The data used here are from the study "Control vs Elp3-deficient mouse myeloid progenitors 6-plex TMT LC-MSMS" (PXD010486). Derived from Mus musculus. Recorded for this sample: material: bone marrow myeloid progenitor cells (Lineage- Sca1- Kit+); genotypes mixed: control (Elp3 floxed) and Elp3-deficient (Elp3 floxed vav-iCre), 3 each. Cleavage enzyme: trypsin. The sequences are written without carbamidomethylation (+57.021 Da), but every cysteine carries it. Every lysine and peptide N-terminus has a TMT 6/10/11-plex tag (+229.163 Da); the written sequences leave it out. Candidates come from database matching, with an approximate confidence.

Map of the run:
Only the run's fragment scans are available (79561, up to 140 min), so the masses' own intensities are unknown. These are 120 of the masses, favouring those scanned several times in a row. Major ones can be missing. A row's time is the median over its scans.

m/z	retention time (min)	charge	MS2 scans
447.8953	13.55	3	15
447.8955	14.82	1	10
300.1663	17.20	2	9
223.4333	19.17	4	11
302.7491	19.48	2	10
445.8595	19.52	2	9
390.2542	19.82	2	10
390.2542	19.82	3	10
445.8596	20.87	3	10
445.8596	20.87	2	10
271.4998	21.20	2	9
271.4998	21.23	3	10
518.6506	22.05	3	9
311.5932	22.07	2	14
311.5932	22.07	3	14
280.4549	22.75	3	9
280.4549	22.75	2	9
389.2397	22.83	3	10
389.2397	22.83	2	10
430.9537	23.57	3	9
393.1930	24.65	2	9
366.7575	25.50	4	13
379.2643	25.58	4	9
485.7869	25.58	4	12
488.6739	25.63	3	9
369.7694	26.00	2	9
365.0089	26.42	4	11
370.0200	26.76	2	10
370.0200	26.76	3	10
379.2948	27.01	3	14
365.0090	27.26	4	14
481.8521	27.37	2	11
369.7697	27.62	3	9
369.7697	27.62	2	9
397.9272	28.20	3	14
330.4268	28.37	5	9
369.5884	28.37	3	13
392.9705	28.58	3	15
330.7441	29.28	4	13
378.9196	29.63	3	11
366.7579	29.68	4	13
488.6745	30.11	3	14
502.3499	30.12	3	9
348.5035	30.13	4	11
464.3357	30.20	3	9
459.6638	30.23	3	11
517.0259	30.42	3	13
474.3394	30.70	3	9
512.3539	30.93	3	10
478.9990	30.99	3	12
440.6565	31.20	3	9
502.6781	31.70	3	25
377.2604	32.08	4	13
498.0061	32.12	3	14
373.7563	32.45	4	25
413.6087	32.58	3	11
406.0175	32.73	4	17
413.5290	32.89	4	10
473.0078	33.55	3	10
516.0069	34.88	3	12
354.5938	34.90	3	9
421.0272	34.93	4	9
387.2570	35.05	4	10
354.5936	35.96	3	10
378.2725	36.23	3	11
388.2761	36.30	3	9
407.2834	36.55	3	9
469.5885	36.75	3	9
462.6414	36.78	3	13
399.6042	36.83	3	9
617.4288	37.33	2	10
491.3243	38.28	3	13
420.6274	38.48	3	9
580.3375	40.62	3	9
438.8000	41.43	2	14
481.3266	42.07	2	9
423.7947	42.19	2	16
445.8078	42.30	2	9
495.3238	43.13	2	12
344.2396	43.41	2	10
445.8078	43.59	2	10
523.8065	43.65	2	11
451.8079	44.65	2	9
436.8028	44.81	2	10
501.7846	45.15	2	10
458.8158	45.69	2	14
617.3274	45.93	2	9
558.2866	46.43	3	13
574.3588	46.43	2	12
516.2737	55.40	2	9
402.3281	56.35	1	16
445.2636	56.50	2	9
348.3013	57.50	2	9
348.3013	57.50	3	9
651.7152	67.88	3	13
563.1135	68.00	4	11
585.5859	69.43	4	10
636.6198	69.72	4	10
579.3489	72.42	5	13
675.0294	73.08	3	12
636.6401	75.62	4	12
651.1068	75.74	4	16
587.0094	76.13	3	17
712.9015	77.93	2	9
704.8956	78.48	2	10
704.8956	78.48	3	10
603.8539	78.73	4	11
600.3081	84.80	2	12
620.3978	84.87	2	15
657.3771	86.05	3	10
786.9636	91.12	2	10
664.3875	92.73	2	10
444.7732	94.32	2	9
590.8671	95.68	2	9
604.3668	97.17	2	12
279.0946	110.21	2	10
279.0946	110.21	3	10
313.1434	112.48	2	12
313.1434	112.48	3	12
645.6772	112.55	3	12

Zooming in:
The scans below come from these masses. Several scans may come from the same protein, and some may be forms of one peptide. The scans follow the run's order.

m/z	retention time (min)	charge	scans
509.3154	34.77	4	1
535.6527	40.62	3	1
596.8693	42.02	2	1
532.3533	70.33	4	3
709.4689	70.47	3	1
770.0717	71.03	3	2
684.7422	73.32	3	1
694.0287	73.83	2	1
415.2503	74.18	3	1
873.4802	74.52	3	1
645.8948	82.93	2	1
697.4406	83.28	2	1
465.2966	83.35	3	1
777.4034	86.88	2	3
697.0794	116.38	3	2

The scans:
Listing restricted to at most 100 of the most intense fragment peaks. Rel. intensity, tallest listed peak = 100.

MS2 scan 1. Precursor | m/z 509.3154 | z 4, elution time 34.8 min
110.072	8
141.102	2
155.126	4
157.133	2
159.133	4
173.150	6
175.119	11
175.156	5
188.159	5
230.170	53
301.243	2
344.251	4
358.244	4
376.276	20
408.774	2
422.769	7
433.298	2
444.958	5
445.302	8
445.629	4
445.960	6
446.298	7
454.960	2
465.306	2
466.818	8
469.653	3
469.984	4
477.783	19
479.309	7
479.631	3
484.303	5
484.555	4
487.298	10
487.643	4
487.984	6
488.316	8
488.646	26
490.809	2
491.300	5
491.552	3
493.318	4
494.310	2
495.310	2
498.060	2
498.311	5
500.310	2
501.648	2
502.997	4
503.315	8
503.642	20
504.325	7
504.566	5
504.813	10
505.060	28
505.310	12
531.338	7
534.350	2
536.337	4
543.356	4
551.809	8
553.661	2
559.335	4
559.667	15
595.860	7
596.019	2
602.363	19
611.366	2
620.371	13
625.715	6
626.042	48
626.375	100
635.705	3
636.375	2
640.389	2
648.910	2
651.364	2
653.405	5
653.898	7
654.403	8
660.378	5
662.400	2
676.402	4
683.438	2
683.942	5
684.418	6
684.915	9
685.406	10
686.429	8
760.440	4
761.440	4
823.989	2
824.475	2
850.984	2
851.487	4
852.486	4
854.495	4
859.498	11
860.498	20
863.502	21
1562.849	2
Plausible peptides:
- QKEEEAQKK (secure)
Peak labels:
  230.170 cleaved tag
  505.060 parent-17(4+)
  376.276 y1
  559.667 y8(3+)
  505.310 parent-17(4+) 13C
  504.813 parent-18(4+)
  487.298 b4(2+)
  466.818 y4(2+)
  551.809 b5(2+)
  595.860 y6(2+)
  422.769 b3(2+)
  531.338 y5(2+)
  660.378 y7(2+)
  358.244 b2(2+)
  553.661 b8(3+)
  651.364 b7(2+)

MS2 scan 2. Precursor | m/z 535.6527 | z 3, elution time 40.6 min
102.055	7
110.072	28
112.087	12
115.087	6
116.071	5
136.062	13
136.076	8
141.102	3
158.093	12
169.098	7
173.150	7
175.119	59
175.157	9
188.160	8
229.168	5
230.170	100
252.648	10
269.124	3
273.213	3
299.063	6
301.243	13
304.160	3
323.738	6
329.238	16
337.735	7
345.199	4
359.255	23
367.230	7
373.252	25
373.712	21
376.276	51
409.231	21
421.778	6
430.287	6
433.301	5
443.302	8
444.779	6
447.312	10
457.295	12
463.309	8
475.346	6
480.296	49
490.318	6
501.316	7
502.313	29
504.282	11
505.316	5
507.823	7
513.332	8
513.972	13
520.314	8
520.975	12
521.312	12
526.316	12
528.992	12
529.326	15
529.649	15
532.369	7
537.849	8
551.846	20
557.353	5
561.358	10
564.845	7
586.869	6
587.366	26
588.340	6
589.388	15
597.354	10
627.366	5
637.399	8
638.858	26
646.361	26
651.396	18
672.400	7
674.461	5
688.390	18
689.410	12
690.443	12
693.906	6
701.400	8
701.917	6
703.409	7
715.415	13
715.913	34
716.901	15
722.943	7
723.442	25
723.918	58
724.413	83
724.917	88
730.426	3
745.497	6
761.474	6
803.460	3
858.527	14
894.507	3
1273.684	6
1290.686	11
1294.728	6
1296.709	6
Plausible peptides:
- VTTDKVAQER (secure)
Peak labels:
  230.170 cleaved tag
  175.119 y1
  480.296 y6(2+)
  715.913 b9(2+)
  502.313 b5(2+)
  646.361 b4
  587.366 b7(2+)
  638.858 y9(2+)
  551.846 b6(2+)
  651.396 b8(2+)
  329.238 b1
  529.649 parent-18(3+)
  301.243 a1
  158.093 y1-17
  112.087 immonium R-17
  102.055 immonium E
  430.287 b2
  588.340 y8(2+)
  304.160 y2
Looks chimeric with: KSAPATGGVK [z=3] - y1 376.276, y2 475.346, y3 532.369, y4 589.388, b2 674.461, b3 745.497, y6 761.474, y7 858.527

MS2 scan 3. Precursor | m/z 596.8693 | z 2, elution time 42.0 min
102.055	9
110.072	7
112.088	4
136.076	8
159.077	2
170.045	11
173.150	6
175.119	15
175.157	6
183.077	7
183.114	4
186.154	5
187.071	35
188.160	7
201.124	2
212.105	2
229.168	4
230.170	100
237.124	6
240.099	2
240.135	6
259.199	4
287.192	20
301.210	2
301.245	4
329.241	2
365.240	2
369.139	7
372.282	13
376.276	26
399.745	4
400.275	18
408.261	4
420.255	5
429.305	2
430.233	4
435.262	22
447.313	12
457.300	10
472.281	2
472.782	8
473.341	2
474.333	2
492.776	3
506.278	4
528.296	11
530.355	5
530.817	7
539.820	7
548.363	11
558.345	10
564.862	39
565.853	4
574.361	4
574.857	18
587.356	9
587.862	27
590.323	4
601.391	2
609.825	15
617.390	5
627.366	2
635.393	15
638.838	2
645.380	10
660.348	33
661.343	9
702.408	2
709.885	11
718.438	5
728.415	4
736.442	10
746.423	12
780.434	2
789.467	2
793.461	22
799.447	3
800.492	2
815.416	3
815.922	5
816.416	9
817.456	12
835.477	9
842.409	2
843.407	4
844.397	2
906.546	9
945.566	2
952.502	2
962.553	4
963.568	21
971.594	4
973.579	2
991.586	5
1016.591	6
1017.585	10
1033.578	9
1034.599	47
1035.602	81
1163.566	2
Plausible peptides:
- GLGTSTAK (secure)
Peak labels:
  230.170 cleaved tag
  587.862 parent-18(2+)
  376.276 y1
  793.461 y6
  287.192 b1
  400.275 b2
  635.393 y4
  372.282 a2
  447.313 y2
  746.423 b6
  817.456 b7
  548.363 y3
  457.300 b3
  645.380 b5
  558.345 b4
  736.442 y5
  906.546 y7
  530.355 y3-18
  259.199 a1
  728.415 b6-18
  799.447 b7-18
  789.467 a7
  429.305 a3
  627.366 b5-18

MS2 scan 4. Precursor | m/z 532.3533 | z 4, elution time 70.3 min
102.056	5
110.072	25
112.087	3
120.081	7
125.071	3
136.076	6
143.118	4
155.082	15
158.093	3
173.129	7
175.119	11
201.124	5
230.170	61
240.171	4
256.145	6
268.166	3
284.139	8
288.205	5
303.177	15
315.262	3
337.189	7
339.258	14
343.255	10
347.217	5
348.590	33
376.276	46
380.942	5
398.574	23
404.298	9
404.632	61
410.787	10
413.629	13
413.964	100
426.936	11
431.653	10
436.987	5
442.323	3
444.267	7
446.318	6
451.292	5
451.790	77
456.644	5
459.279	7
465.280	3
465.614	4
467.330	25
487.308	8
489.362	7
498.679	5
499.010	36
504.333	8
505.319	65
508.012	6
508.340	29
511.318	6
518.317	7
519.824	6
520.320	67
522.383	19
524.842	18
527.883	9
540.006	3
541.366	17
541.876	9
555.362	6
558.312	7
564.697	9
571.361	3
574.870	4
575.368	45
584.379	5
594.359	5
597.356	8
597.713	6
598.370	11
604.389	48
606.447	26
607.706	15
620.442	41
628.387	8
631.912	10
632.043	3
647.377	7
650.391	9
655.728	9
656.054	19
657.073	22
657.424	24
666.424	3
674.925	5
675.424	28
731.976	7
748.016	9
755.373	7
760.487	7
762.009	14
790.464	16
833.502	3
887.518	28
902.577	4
Plausible peptides:
- KVKPVPWVEK (secure)
Peak labels:
  413.964 b5(3+)
  505.319 y2
  230.170 cleaved tag
  604.389 y3
  376.276 y1
  620.442 b5(2+)
  348.590 b3(3+)
  508.340 b7(3+)
  887.518 y5
  522.383 b3(2+)
  541.366 b8(3+)
  790.464 y4
  762.009 b7(2+)
  487.308 y2-18
  444.267 y5(2+)
  446.318 b6(3+)
  584.379 b9(3+)
  102.056 immonium E
  380.942 b4(3+)

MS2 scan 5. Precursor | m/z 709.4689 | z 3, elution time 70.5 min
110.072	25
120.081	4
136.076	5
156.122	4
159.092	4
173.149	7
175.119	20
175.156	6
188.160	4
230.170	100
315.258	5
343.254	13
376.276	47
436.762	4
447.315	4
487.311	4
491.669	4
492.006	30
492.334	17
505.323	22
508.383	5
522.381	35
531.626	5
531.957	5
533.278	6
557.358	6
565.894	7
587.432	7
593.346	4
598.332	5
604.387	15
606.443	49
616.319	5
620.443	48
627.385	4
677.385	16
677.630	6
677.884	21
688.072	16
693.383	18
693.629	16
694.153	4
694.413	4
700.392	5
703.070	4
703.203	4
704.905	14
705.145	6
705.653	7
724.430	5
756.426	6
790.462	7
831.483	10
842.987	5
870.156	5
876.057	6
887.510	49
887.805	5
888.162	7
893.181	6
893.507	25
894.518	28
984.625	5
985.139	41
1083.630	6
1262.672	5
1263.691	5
Same neutral mass as scan 4, in a different charge state and at about the same time. The peaks in common include that scan's b3(2+), b5(2+), y1, y2, y3, y4 and y5.
Plausible peptides:
- KVKPVPWVEK (secure)
Peak labels:
  230.170 cleaved tag
  887.510 y5
  620.443 b5(2+)
  376.276 y1
  522.381 b3(2+)
  505.323 y2
  604.387 y3
  587.432 b1
  790.462 y4
  1083.630 y7
  876.057 b9(2+)
  487.311 y2-18
  159.092 immonium W

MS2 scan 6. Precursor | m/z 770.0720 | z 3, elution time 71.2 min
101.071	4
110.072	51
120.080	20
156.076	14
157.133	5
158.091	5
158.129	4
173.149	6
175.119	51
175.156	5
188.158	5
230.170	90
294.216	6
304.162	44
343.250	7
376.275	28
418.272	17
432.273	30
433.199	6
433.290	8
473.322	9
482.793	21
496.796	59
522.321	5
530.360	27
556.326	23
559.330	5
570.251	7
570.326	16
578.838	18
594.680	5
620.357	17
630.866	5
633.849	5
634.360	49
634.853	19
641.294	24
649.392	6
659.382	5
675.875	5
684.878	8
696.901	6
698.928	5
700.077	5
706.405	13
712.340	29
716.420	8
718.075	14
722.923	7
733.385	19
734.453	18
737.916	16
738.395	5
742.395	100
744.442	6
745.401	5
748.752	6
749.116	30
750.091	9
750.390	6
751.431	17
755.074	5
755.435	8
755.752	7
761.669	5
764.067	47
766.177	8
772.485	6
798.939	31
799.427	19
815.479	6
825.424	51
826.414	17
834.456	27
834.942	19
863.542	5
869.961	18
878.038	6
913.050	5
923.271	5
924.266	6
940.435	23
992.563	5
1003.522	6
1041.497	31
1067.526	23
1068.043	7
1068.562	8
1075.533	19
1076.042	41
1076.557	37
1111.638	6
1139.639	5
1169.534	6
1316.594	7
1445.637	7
Plausible peptides:
- KFEEFQTDLAAHEER (secure)
Peak labels:
  742.395 b8(2+)
  230.170 cleaved tag
  496.796 b4(2+)
  175.119 y1
  110.072 immonium H
  825.424 y7
  634.360 b6(2+)
  764.067 parent-18(3+)
  304.162 y2
  1041.497 y9
  798.939 b9(2+)
  432.273 b3(2+)
  712.340 y6
  834.456 b10(2+)
  641.294 y5
  940.435 y8
  1067.526 b14(2+)
  120.080 immonium F
  733.385 b8-18(2+)
  869.961 b11(2+)
  570.326 b5(2+)
  684.878 b7(2+)
  1445.637 y12
  433.199 y3
  294.216 b1(2+)
  1169.534 y10
  992.563 b4
  158.091 y1-17
  1139.639 b5
  675.875 b7-18(2+)
  863.542 b3
  101.071 immonium Q

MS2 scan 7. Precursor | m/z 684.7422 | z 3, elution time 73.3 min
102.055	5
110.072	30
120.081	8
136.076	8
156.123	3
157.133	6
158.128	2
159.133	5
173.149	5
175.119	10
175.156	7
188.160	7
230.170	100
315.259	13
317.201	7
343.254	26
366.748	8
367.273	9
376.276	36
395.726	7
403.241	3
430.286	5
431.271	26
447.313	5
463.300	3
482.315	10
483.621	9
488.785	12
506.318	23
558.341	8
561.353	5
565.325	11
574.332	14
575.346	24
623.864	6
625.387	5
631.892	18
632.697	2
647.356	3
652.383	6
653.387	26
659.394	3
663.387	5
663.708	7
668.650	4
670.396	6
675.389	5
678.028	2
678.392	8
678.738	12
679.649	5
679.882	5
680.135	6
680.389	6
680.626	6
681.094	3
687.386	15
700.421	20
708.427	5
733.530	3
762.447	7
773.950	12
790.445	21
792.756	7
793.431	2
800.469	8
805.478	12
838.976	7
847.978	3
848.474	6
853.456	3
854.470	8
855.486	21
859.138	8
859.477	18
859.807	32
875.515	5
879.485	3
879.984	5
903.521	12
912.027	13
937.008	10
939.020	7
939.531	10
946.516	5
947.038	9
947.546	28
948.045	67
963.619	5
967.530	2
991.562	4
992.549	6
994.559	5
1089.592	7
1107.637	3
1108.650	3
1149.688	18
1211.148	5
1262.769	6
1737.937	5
Plausible peptides:
- LYFHIGETEKK (secure)
Peak labels:
  230.170 cleaved tag
  376.276 y1
  110.072 immonium H
  343.254 b1
  653.387 b3
  575.346 y6(2+)
  506.318 b2
  790.445 b4
  855.486 y10(2+)
  700.421 y8(2+)
  1149.688 y6
  631.892 y7(2+)
  315.259 a1
  903.521 b5
  773.950 y9(2+)
  678.738 parent-18(3+)
  482.315 y4(2+)
  367.273 y2(2+)
  136.076 immonium Y
  120.081 immonium F
  395.726 b4(2+)
  838.976 b10(2+)
  762.447 a4
  1089.592 b7
  1262.769 y7
  625.387 a3
  963.619 y4
  102.055 immonium E
  733.530 y2

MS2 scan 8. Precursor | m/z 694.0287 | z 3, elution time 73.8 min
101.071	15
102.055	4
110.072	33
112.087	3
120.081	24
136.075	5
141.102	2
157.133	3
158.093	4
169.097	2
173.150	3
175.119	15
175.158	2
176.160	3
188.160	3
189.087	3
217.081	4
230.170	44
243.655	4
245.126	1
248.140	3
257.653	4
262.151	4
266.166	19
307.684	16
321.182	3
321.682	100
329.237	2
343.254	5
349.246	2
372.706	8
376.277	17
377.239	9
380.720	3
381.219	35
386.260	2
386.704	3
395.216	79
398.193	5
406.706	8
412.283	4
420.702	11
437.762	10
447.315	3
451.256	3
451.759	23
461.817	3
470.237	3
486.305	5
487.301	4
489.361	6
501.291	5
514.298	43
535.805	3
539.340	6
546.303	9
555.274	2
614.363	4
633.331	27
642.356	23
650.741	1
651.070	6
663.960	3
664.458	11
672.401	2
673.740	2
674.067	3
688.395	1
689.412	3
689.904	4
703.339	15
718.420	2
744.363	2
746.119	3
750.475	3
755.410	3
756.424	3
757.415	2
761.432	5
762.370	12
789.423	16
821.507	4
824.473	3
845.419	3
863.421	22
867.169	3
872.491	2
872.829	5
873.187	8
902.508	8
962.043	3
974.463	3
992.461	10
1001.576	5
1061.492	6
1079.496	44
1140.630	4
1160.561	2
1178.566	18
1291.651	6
Plausible peptides:
- FHQFLVSETESGNISR (secure)
Peak labels:
  321.682 b3(2+)
  395.216 b4(2+)
  230.170 cleaved tag
  1079.496 y10
  514.298 b2
  110.072 immonium H
  633.331 y6
  120.081 immonium F
  451.759 b5(2+)
  642.356 b3
  863.421 y8
  1178.566 y11
  789.423 b4
  101.071 immonium Q
  175.119 y1
  762.370 y7
  992.461 y9
  546.303 y5
  377.239 b1
  902.508 b5
  1291.651 y12
  1061.492 y10-18
  501.291 b6(2+)
  486.305 a2
  761.432 a4
  1001.576 b6
  257.653 b2(2+)
  614.363 a3
  102.055 immonium E
  217.081 int SE
  158.093 y1-17
  262.151 y2
  112.087 immonium R-17
  386.704 b4-17(2+)
  189.087 int SE-28
  535.805 b7-18(2+)
  845.419 y8-18
  744.363 y7-18
  349.246 a1
  1160.561 y11-18
  245.126 y2-17

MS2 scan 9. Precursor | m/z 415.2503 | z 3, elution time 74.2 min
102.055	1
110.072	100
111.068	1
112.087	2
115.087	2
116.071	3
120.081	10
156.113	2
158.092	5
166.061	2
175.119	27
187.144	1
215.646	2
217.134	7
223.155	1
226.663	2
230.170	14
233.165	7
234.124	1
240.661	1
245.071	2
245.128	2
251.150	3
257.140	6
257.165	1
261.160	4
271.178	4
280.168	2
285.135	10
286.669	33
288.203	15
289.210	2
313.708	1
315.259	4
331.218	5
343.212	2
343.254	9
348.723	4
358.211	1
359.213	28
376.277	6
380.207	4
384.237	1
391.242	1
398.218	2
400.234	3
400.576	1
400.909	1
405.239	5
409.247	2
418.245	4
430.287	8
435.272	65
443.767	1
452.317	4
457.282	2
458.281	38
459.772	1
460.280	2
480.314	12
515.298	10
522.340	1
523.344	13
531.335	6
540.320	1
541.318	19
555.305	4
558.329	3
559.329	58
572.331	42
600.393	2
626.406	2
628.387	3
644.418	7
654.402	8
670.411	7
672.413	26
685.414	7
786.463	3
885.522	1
Plausible peptides:
- EVTLHFLR (secure)
Peak labels:
  110.072 immonium H
  435.272 y3
  559.329 b3
  572.331 y4
  458.281 b2
  286.669 y4(2+)
  359.213 b1
  175.119 y1
  672.413 b4
  541.318 b3-18
  288.203 y2
  230.170 cleaved tag
  285.135 int HF
  120.081 immonium F
  654.402 b4-18
  430.287 a2
  233.165 int FL-28
  685.414 y5
  644.418 a4
  531.335 a3
  257.140 int HF-28
  331.218 a1
  158.092 y1-17
  405.239 b5(2+)
  418.245 y3-17
  555.305 y4-17
  261.160 int FL
  271.178 y2-17
  251.150 int LH
  786.463 y6
  398.218 int LHF
  409.247 parent-18(3+)
  112.087 immonium R-17
  343.212 y5(2+)
  885.522 y7
  102.055 immonium E
  223.155 int LH-28

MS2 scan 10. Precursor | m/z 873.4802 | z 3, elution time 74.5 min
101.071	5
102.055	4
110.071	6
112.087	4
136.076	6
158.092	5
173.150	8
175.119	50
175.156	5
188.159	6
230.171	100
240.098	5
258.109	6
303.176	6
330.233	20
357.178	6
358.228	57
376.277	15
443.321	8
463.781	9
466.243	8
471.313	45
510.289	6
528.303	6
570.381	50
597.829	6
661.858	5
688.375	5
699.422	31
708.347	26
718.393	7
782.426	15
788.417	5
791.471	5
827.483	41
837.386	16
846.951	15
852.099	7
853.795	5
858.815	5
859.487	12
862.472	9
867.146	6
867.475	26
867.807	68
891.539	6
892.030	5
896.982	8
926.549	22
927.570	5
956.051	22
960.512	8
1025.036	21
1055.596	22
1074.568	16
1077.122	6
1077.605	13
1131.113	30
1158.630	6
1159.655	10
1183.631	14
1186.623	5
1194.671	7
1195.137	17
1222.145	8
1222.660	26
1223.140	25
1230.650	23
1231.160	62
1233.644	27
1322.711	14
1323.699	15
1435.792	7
Plausible peptides:
- QLVEQVEQIQKEQNYQR (secure)
Peak labels:
  230.171 cleaved tag
  867.807 parent-17(3+)
  358.228 b1
  570.381 b3
  175.119 y1
  471.313 b2
  827.483 b5
  699.422 b4
  1131.113 y16(2+)
  1222.660 b16(2+)
  708.347 y5
  867.475 parent-18(3+)
  956.051 b12(2+)
  1055.596 b7
  926.549 b6
  1025.036 y14(2+)
  330.233 a1
  1074.568 y15(2+)
  837.386 y6
  782.426 y10(2+)
  846.951 y11(2+)
  1183.631 b8
  1322.711 y8
  466.243 y3
  960.512 y13(2+)
  443.321 a2
  718.393 y9(2+)
  1435.792 y9
  357.178 int VEQ
  1158.630 b15(2+)
  136.076 immonium Y
  303.176 y2
  597.829 y7(2+)
  258.109 int EQ
  891.539 b11(2+)
  1077.122 b14(2+)
  158.092 y1-17
  661.858 y8(2+)
  240.098 int EQ-18
  101.071 immonium Q
  112.087 immonium R-17
  102.055 immonium E

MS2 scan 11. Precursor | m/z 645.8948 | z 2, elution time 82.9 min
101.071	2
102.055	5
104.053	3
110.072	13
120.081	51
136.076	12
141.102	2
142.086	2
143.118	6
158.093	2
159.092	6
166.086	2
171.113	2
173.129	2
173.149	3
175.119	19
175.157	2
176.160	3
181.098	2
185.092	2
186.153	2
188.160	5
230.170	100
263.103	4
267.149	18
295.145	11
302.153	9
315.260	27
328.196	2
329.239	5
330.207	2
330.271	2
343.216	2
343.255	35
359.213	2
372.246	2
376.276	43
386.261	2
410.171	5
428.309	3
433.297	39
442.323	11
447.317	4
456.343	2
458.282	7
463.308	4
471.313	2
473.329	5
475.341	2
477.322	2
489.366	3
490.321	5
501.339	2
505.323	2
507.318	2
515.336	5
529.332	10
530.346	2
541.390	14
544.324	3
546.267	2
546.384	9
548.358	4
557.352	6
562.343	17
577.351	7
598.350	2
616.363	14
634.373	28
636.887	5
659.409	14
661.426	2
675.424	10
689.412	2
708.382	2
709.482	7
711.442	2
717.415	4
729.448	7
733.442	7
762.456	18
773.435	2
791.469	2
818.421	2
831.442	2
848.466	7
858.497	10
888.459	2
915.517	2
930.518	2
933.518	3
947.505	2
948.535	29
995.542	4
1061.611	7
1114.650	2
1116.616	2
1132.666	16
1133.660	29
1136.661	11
Plausible peptides:
- IWSLEGK (secure)
Peak labels:
  230.170 cleaved tag
  376.276 y1
  433.297 y2
  343.255 b1
  948.535 y6
  315.260 a1
  762.456 y5
  562.343 y3
  616.363 b3
  858.497 b5
  529.332 b2
  675.424 y4
  729.448 b4
  159.092 immonium W
  636.887 parent-18(2+)
  102.055 immonium E
  544.324 y3-18
  915.517 b6
  930.518 y6-18
  501.339 a2
  598.350 b3-18
  711.442 b4-18

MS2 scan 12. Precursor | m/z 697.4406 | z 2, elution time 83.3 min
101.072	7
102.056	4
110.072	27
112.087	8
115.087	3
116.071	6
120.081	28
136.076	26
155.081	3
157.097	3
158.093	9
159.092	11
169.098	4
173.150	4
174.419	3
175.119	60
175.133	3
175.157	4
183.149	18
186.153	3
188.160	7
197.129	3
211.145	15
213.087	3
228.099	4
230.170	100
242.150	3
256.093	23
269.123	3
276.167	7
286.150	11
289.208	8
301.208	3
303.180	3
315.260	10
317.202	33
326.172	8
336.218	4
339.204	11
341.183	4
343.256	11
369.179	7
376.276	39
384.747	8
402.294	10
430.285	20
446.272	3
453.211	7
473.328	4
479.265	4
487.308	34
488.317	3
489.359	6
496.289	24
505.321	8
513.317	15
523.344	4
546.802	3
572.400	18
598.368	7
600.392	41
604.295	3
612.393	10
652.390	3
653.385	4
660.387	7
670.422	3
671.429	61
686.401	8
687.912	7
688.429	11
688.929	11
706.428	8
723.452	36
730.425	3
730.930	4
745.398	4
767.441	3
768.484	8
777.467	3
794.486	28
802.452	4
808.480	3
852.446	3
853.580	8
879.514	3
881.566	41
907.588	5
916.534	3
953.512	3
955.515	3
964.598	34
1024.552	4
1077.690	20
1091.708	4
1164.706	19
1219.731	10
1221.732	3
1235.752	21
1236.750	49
Plausible peptides:
- SLGIAPLPLQR (secure)
Peak labels:
  230.170 cleaved tag
  671.429 b5
  175.119 y1
  881.566 b7
  600.392 b4
  723.452 y6
  487.308 b3
  964.598 y9
  317.202 b1
  794.486 y7
  496.289 y4-17
  430.285 b2
  1077.690 y10
  572.400 a4
  183.149 int PL-28
  513.317 y4
  211.145 int PL
  286.150 y2-17
  688.929 parent-17(2+)
  688.429 parent-18(2+)
  339.204 int PLQ
  402.294 a2
  158.093 y1-17
  706.428 y6-17
  289.208 a1
  768.484 b6
  112.087 immonium R-17
  101.072 immonium Q
  907.588 y8
  169.098 int AP
  1091.708 b9
  242.150 int LQ
  777.467 y7-17
  303.180 y2

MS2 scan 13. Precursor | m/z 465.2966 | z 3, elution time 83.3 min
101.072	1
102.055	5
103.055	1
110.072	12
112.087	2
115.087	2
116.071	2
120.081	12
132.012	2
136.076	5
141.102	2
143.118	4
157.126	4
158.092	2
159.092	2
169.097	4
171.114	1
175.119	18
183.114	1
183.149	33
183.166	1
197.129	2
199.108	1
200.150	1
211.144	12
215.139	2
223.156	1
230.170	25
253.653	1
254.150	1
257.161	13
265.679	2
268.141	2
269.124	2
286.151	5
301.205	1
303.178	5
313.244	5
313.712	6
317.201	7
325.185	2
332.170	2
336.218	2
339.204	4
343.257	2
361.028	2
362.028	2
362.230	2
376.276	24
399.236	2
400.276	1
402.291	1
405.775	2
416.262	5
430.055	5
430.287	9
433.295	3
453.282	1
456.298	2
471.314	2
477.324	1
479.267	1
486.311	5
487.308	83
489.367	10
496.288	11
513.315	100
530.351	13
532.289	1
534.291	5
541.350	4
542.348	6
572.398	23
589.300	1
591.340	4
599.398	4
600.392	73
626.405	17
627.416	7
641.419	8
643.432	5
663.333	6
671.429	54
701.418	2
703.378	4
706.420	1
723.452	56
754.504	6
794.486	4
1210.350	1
Same neutral mass as scan 12, at another charge and at about the same time. The peaks in common include that scan's b3, b4, b5, y1, y2, y4, y6 and y7.
Plausible peptides:
- SLGIAPLPLQR (secure)
Peak labels:
  513.315 y4
  487.308 b3
  600.392 b4
  723.452 y6
  671.429 b5
  183.149 int PL-28
  230.170 cleaved tag
  572.398 a4
  175.119 y1
  626.405 y5
  257.161 y4(2+)
  211.144 int PL
  496.288 y4-17
  430.287 b2
  317.201 b1
  416.262 y3
  303.178 y2
  286.151 y2-17
  643.432 a5
  794.486 y7
  339.204 int PLQ
  169.097 int AP
  143.118 int LG-28
  112.087 immonium R-17
  362.230 y6(2+)
  399.236 y3-17
  141.102 int AP-28
  158.092 y1-17
  402.291 a2
  101.072 immonium Q
  706.420 y6-17
  171.114 int LG

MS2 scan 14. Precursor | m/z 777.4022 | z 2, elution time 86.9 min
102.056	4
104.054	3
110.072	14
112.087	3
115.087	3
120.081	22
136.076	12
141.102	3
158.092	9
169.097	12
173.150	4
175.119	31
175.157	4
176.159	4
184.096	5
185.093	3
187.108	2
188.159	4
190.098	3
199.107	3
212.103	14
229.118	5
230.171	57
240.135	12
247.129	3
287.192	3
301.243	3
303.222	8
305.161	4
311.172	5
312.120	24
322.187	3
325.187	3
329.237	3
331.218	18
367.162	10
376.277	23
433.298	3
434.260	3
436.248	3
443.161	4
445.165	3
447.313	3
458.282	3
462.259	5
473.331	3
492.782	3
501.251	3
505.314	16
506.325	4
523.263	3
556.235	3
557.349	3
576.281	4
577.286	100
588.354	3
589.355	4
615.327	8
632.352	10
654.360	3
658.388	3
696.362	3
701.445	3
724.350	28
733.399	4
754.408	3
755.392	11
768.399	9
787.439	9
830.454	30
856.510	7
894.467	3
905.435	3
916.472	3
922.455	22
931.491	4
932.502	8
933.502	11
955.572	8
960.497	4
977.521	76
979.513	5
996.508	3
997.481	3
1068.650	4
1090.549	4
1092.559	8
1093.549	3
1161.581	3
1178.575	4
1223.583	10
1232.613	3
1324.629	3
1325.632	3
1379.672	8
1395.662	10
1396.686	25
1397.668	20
Plausible peptides:
- TMDFPTPAAAFR (secure)
Peak labels:
  577.286 b3
  977.521 y9
  230.171 cleaved tag
  175.119 y1
  830.454 y8
  724.350 b4
  120.081 immonium F
  922.455 b6
  331.218 b1
  169.097 int PA
  240.135 int PAA
  632.352 y6
  1223.583 y11
  158.092 y1-17
  768.399 parent-18(2+)
  615.327 y6-17
  303.222 a1
  311.172 int PAAA
  462.259 b2
  305.161 y2-17
  960.497 y9-17
  733.399 y7
  1090.549 b8
  434.260 a2
  1232.613 b10
  1161.581 b9
  199.107 int PT
  322.187 y2
  696.362 a4
  112.087 immonium R-17
  104.054 immonium M
  141.102 int PA-28

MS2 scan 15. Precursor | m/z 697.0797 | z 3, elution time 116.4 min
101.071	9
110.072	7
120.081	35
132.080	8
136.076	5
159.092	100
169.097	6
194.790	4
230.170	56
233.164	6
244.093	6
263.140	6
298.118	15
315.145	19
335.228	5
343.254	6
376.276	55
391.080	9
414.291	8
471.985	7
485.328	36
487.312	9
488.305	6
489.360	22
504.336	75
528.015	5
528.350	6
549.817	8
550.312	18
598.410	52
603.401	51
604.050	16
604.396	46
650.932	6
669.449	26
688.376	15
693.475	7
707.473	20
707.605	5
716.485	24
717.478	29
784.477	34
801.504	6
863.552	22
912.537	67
Plausible peptides:
- LAALADQWQFLVQK (secure)
Peak labels:
  159.092 immonium W
  504.336 y2
  912.537 b7
  230.170 cleaved tag
  376.276 y1
  598.410 b4
  603.401 y3
  485.328 b3
  120.081 immonium F
  784.477 b6
  669.449 b5
  716.485 y4
  863.552 y5
  315.145 int QW
  487.312 y2-17
  101.071 immonium Q
  414.291 b2
  343.254 b1
  244.093 int DQ

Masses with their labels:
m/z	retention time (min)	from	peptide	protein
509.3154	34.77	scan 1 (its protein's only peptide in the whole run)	QKEEEAQKK	Fam107b (rests on one peptide)
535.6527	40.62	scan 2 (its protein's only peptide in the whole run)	VTTDKVAQER	Plcb2 (rests on one peptide)
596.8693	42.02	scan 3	GLGTSTAK	Top2b
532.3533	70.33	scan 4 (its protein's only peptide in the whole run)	KVKPVPWVEK	Rfc4 (rests on one peptide)
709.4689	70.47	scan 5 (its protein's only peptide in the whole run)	KVKPVPWVEK	Rfc4 (rests on one peptide)
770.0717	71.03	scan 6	KFEEFQTDLAAHEER	Sptan1
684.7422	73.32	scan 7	LYFHIGETEKK	Tmed9
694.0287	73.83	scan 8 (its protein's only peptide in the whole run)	FHQFLVSETESGNISR	Nsun2 (rests on one peptide)
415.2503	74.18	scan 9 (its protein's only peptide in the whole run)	EVTLHFLR	Ptpn7 (rests on one peptide)
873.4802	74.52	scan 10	QLVEQVEQIQKEQNYQR	Tmed9
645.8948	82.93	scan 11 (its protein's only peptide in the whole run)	IWSLEGK	Wdr12 (rests on one peptide)
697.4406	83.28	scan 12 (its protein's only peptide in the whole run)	SLGIAPLPLQR	Map1s (rests on one peptide)
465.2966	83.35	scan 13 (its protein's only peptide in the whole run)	SLGIAPLPLQR	Map1s (rests on one peptide)
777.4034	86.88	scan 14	TMDFPTPAAAFR	Nfu1
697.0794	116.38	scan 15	LAALADQWQFLVQK	Sptan1

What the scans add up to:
- Scans 6 and 15: 2 peptides of Spectrin alpha chain, non-erythrocytic 1 (Sptan1, P16546). These scans cover residues 190-204 and 1633-1646 of its 2472 residues.
- Scans 7 and 10: 2 peptides of Transmembrane emp24 domain-containing protein 9 (Tmed9, Q99KF1). These scans cover residues 38-48 and 170-186 of its 235 residues.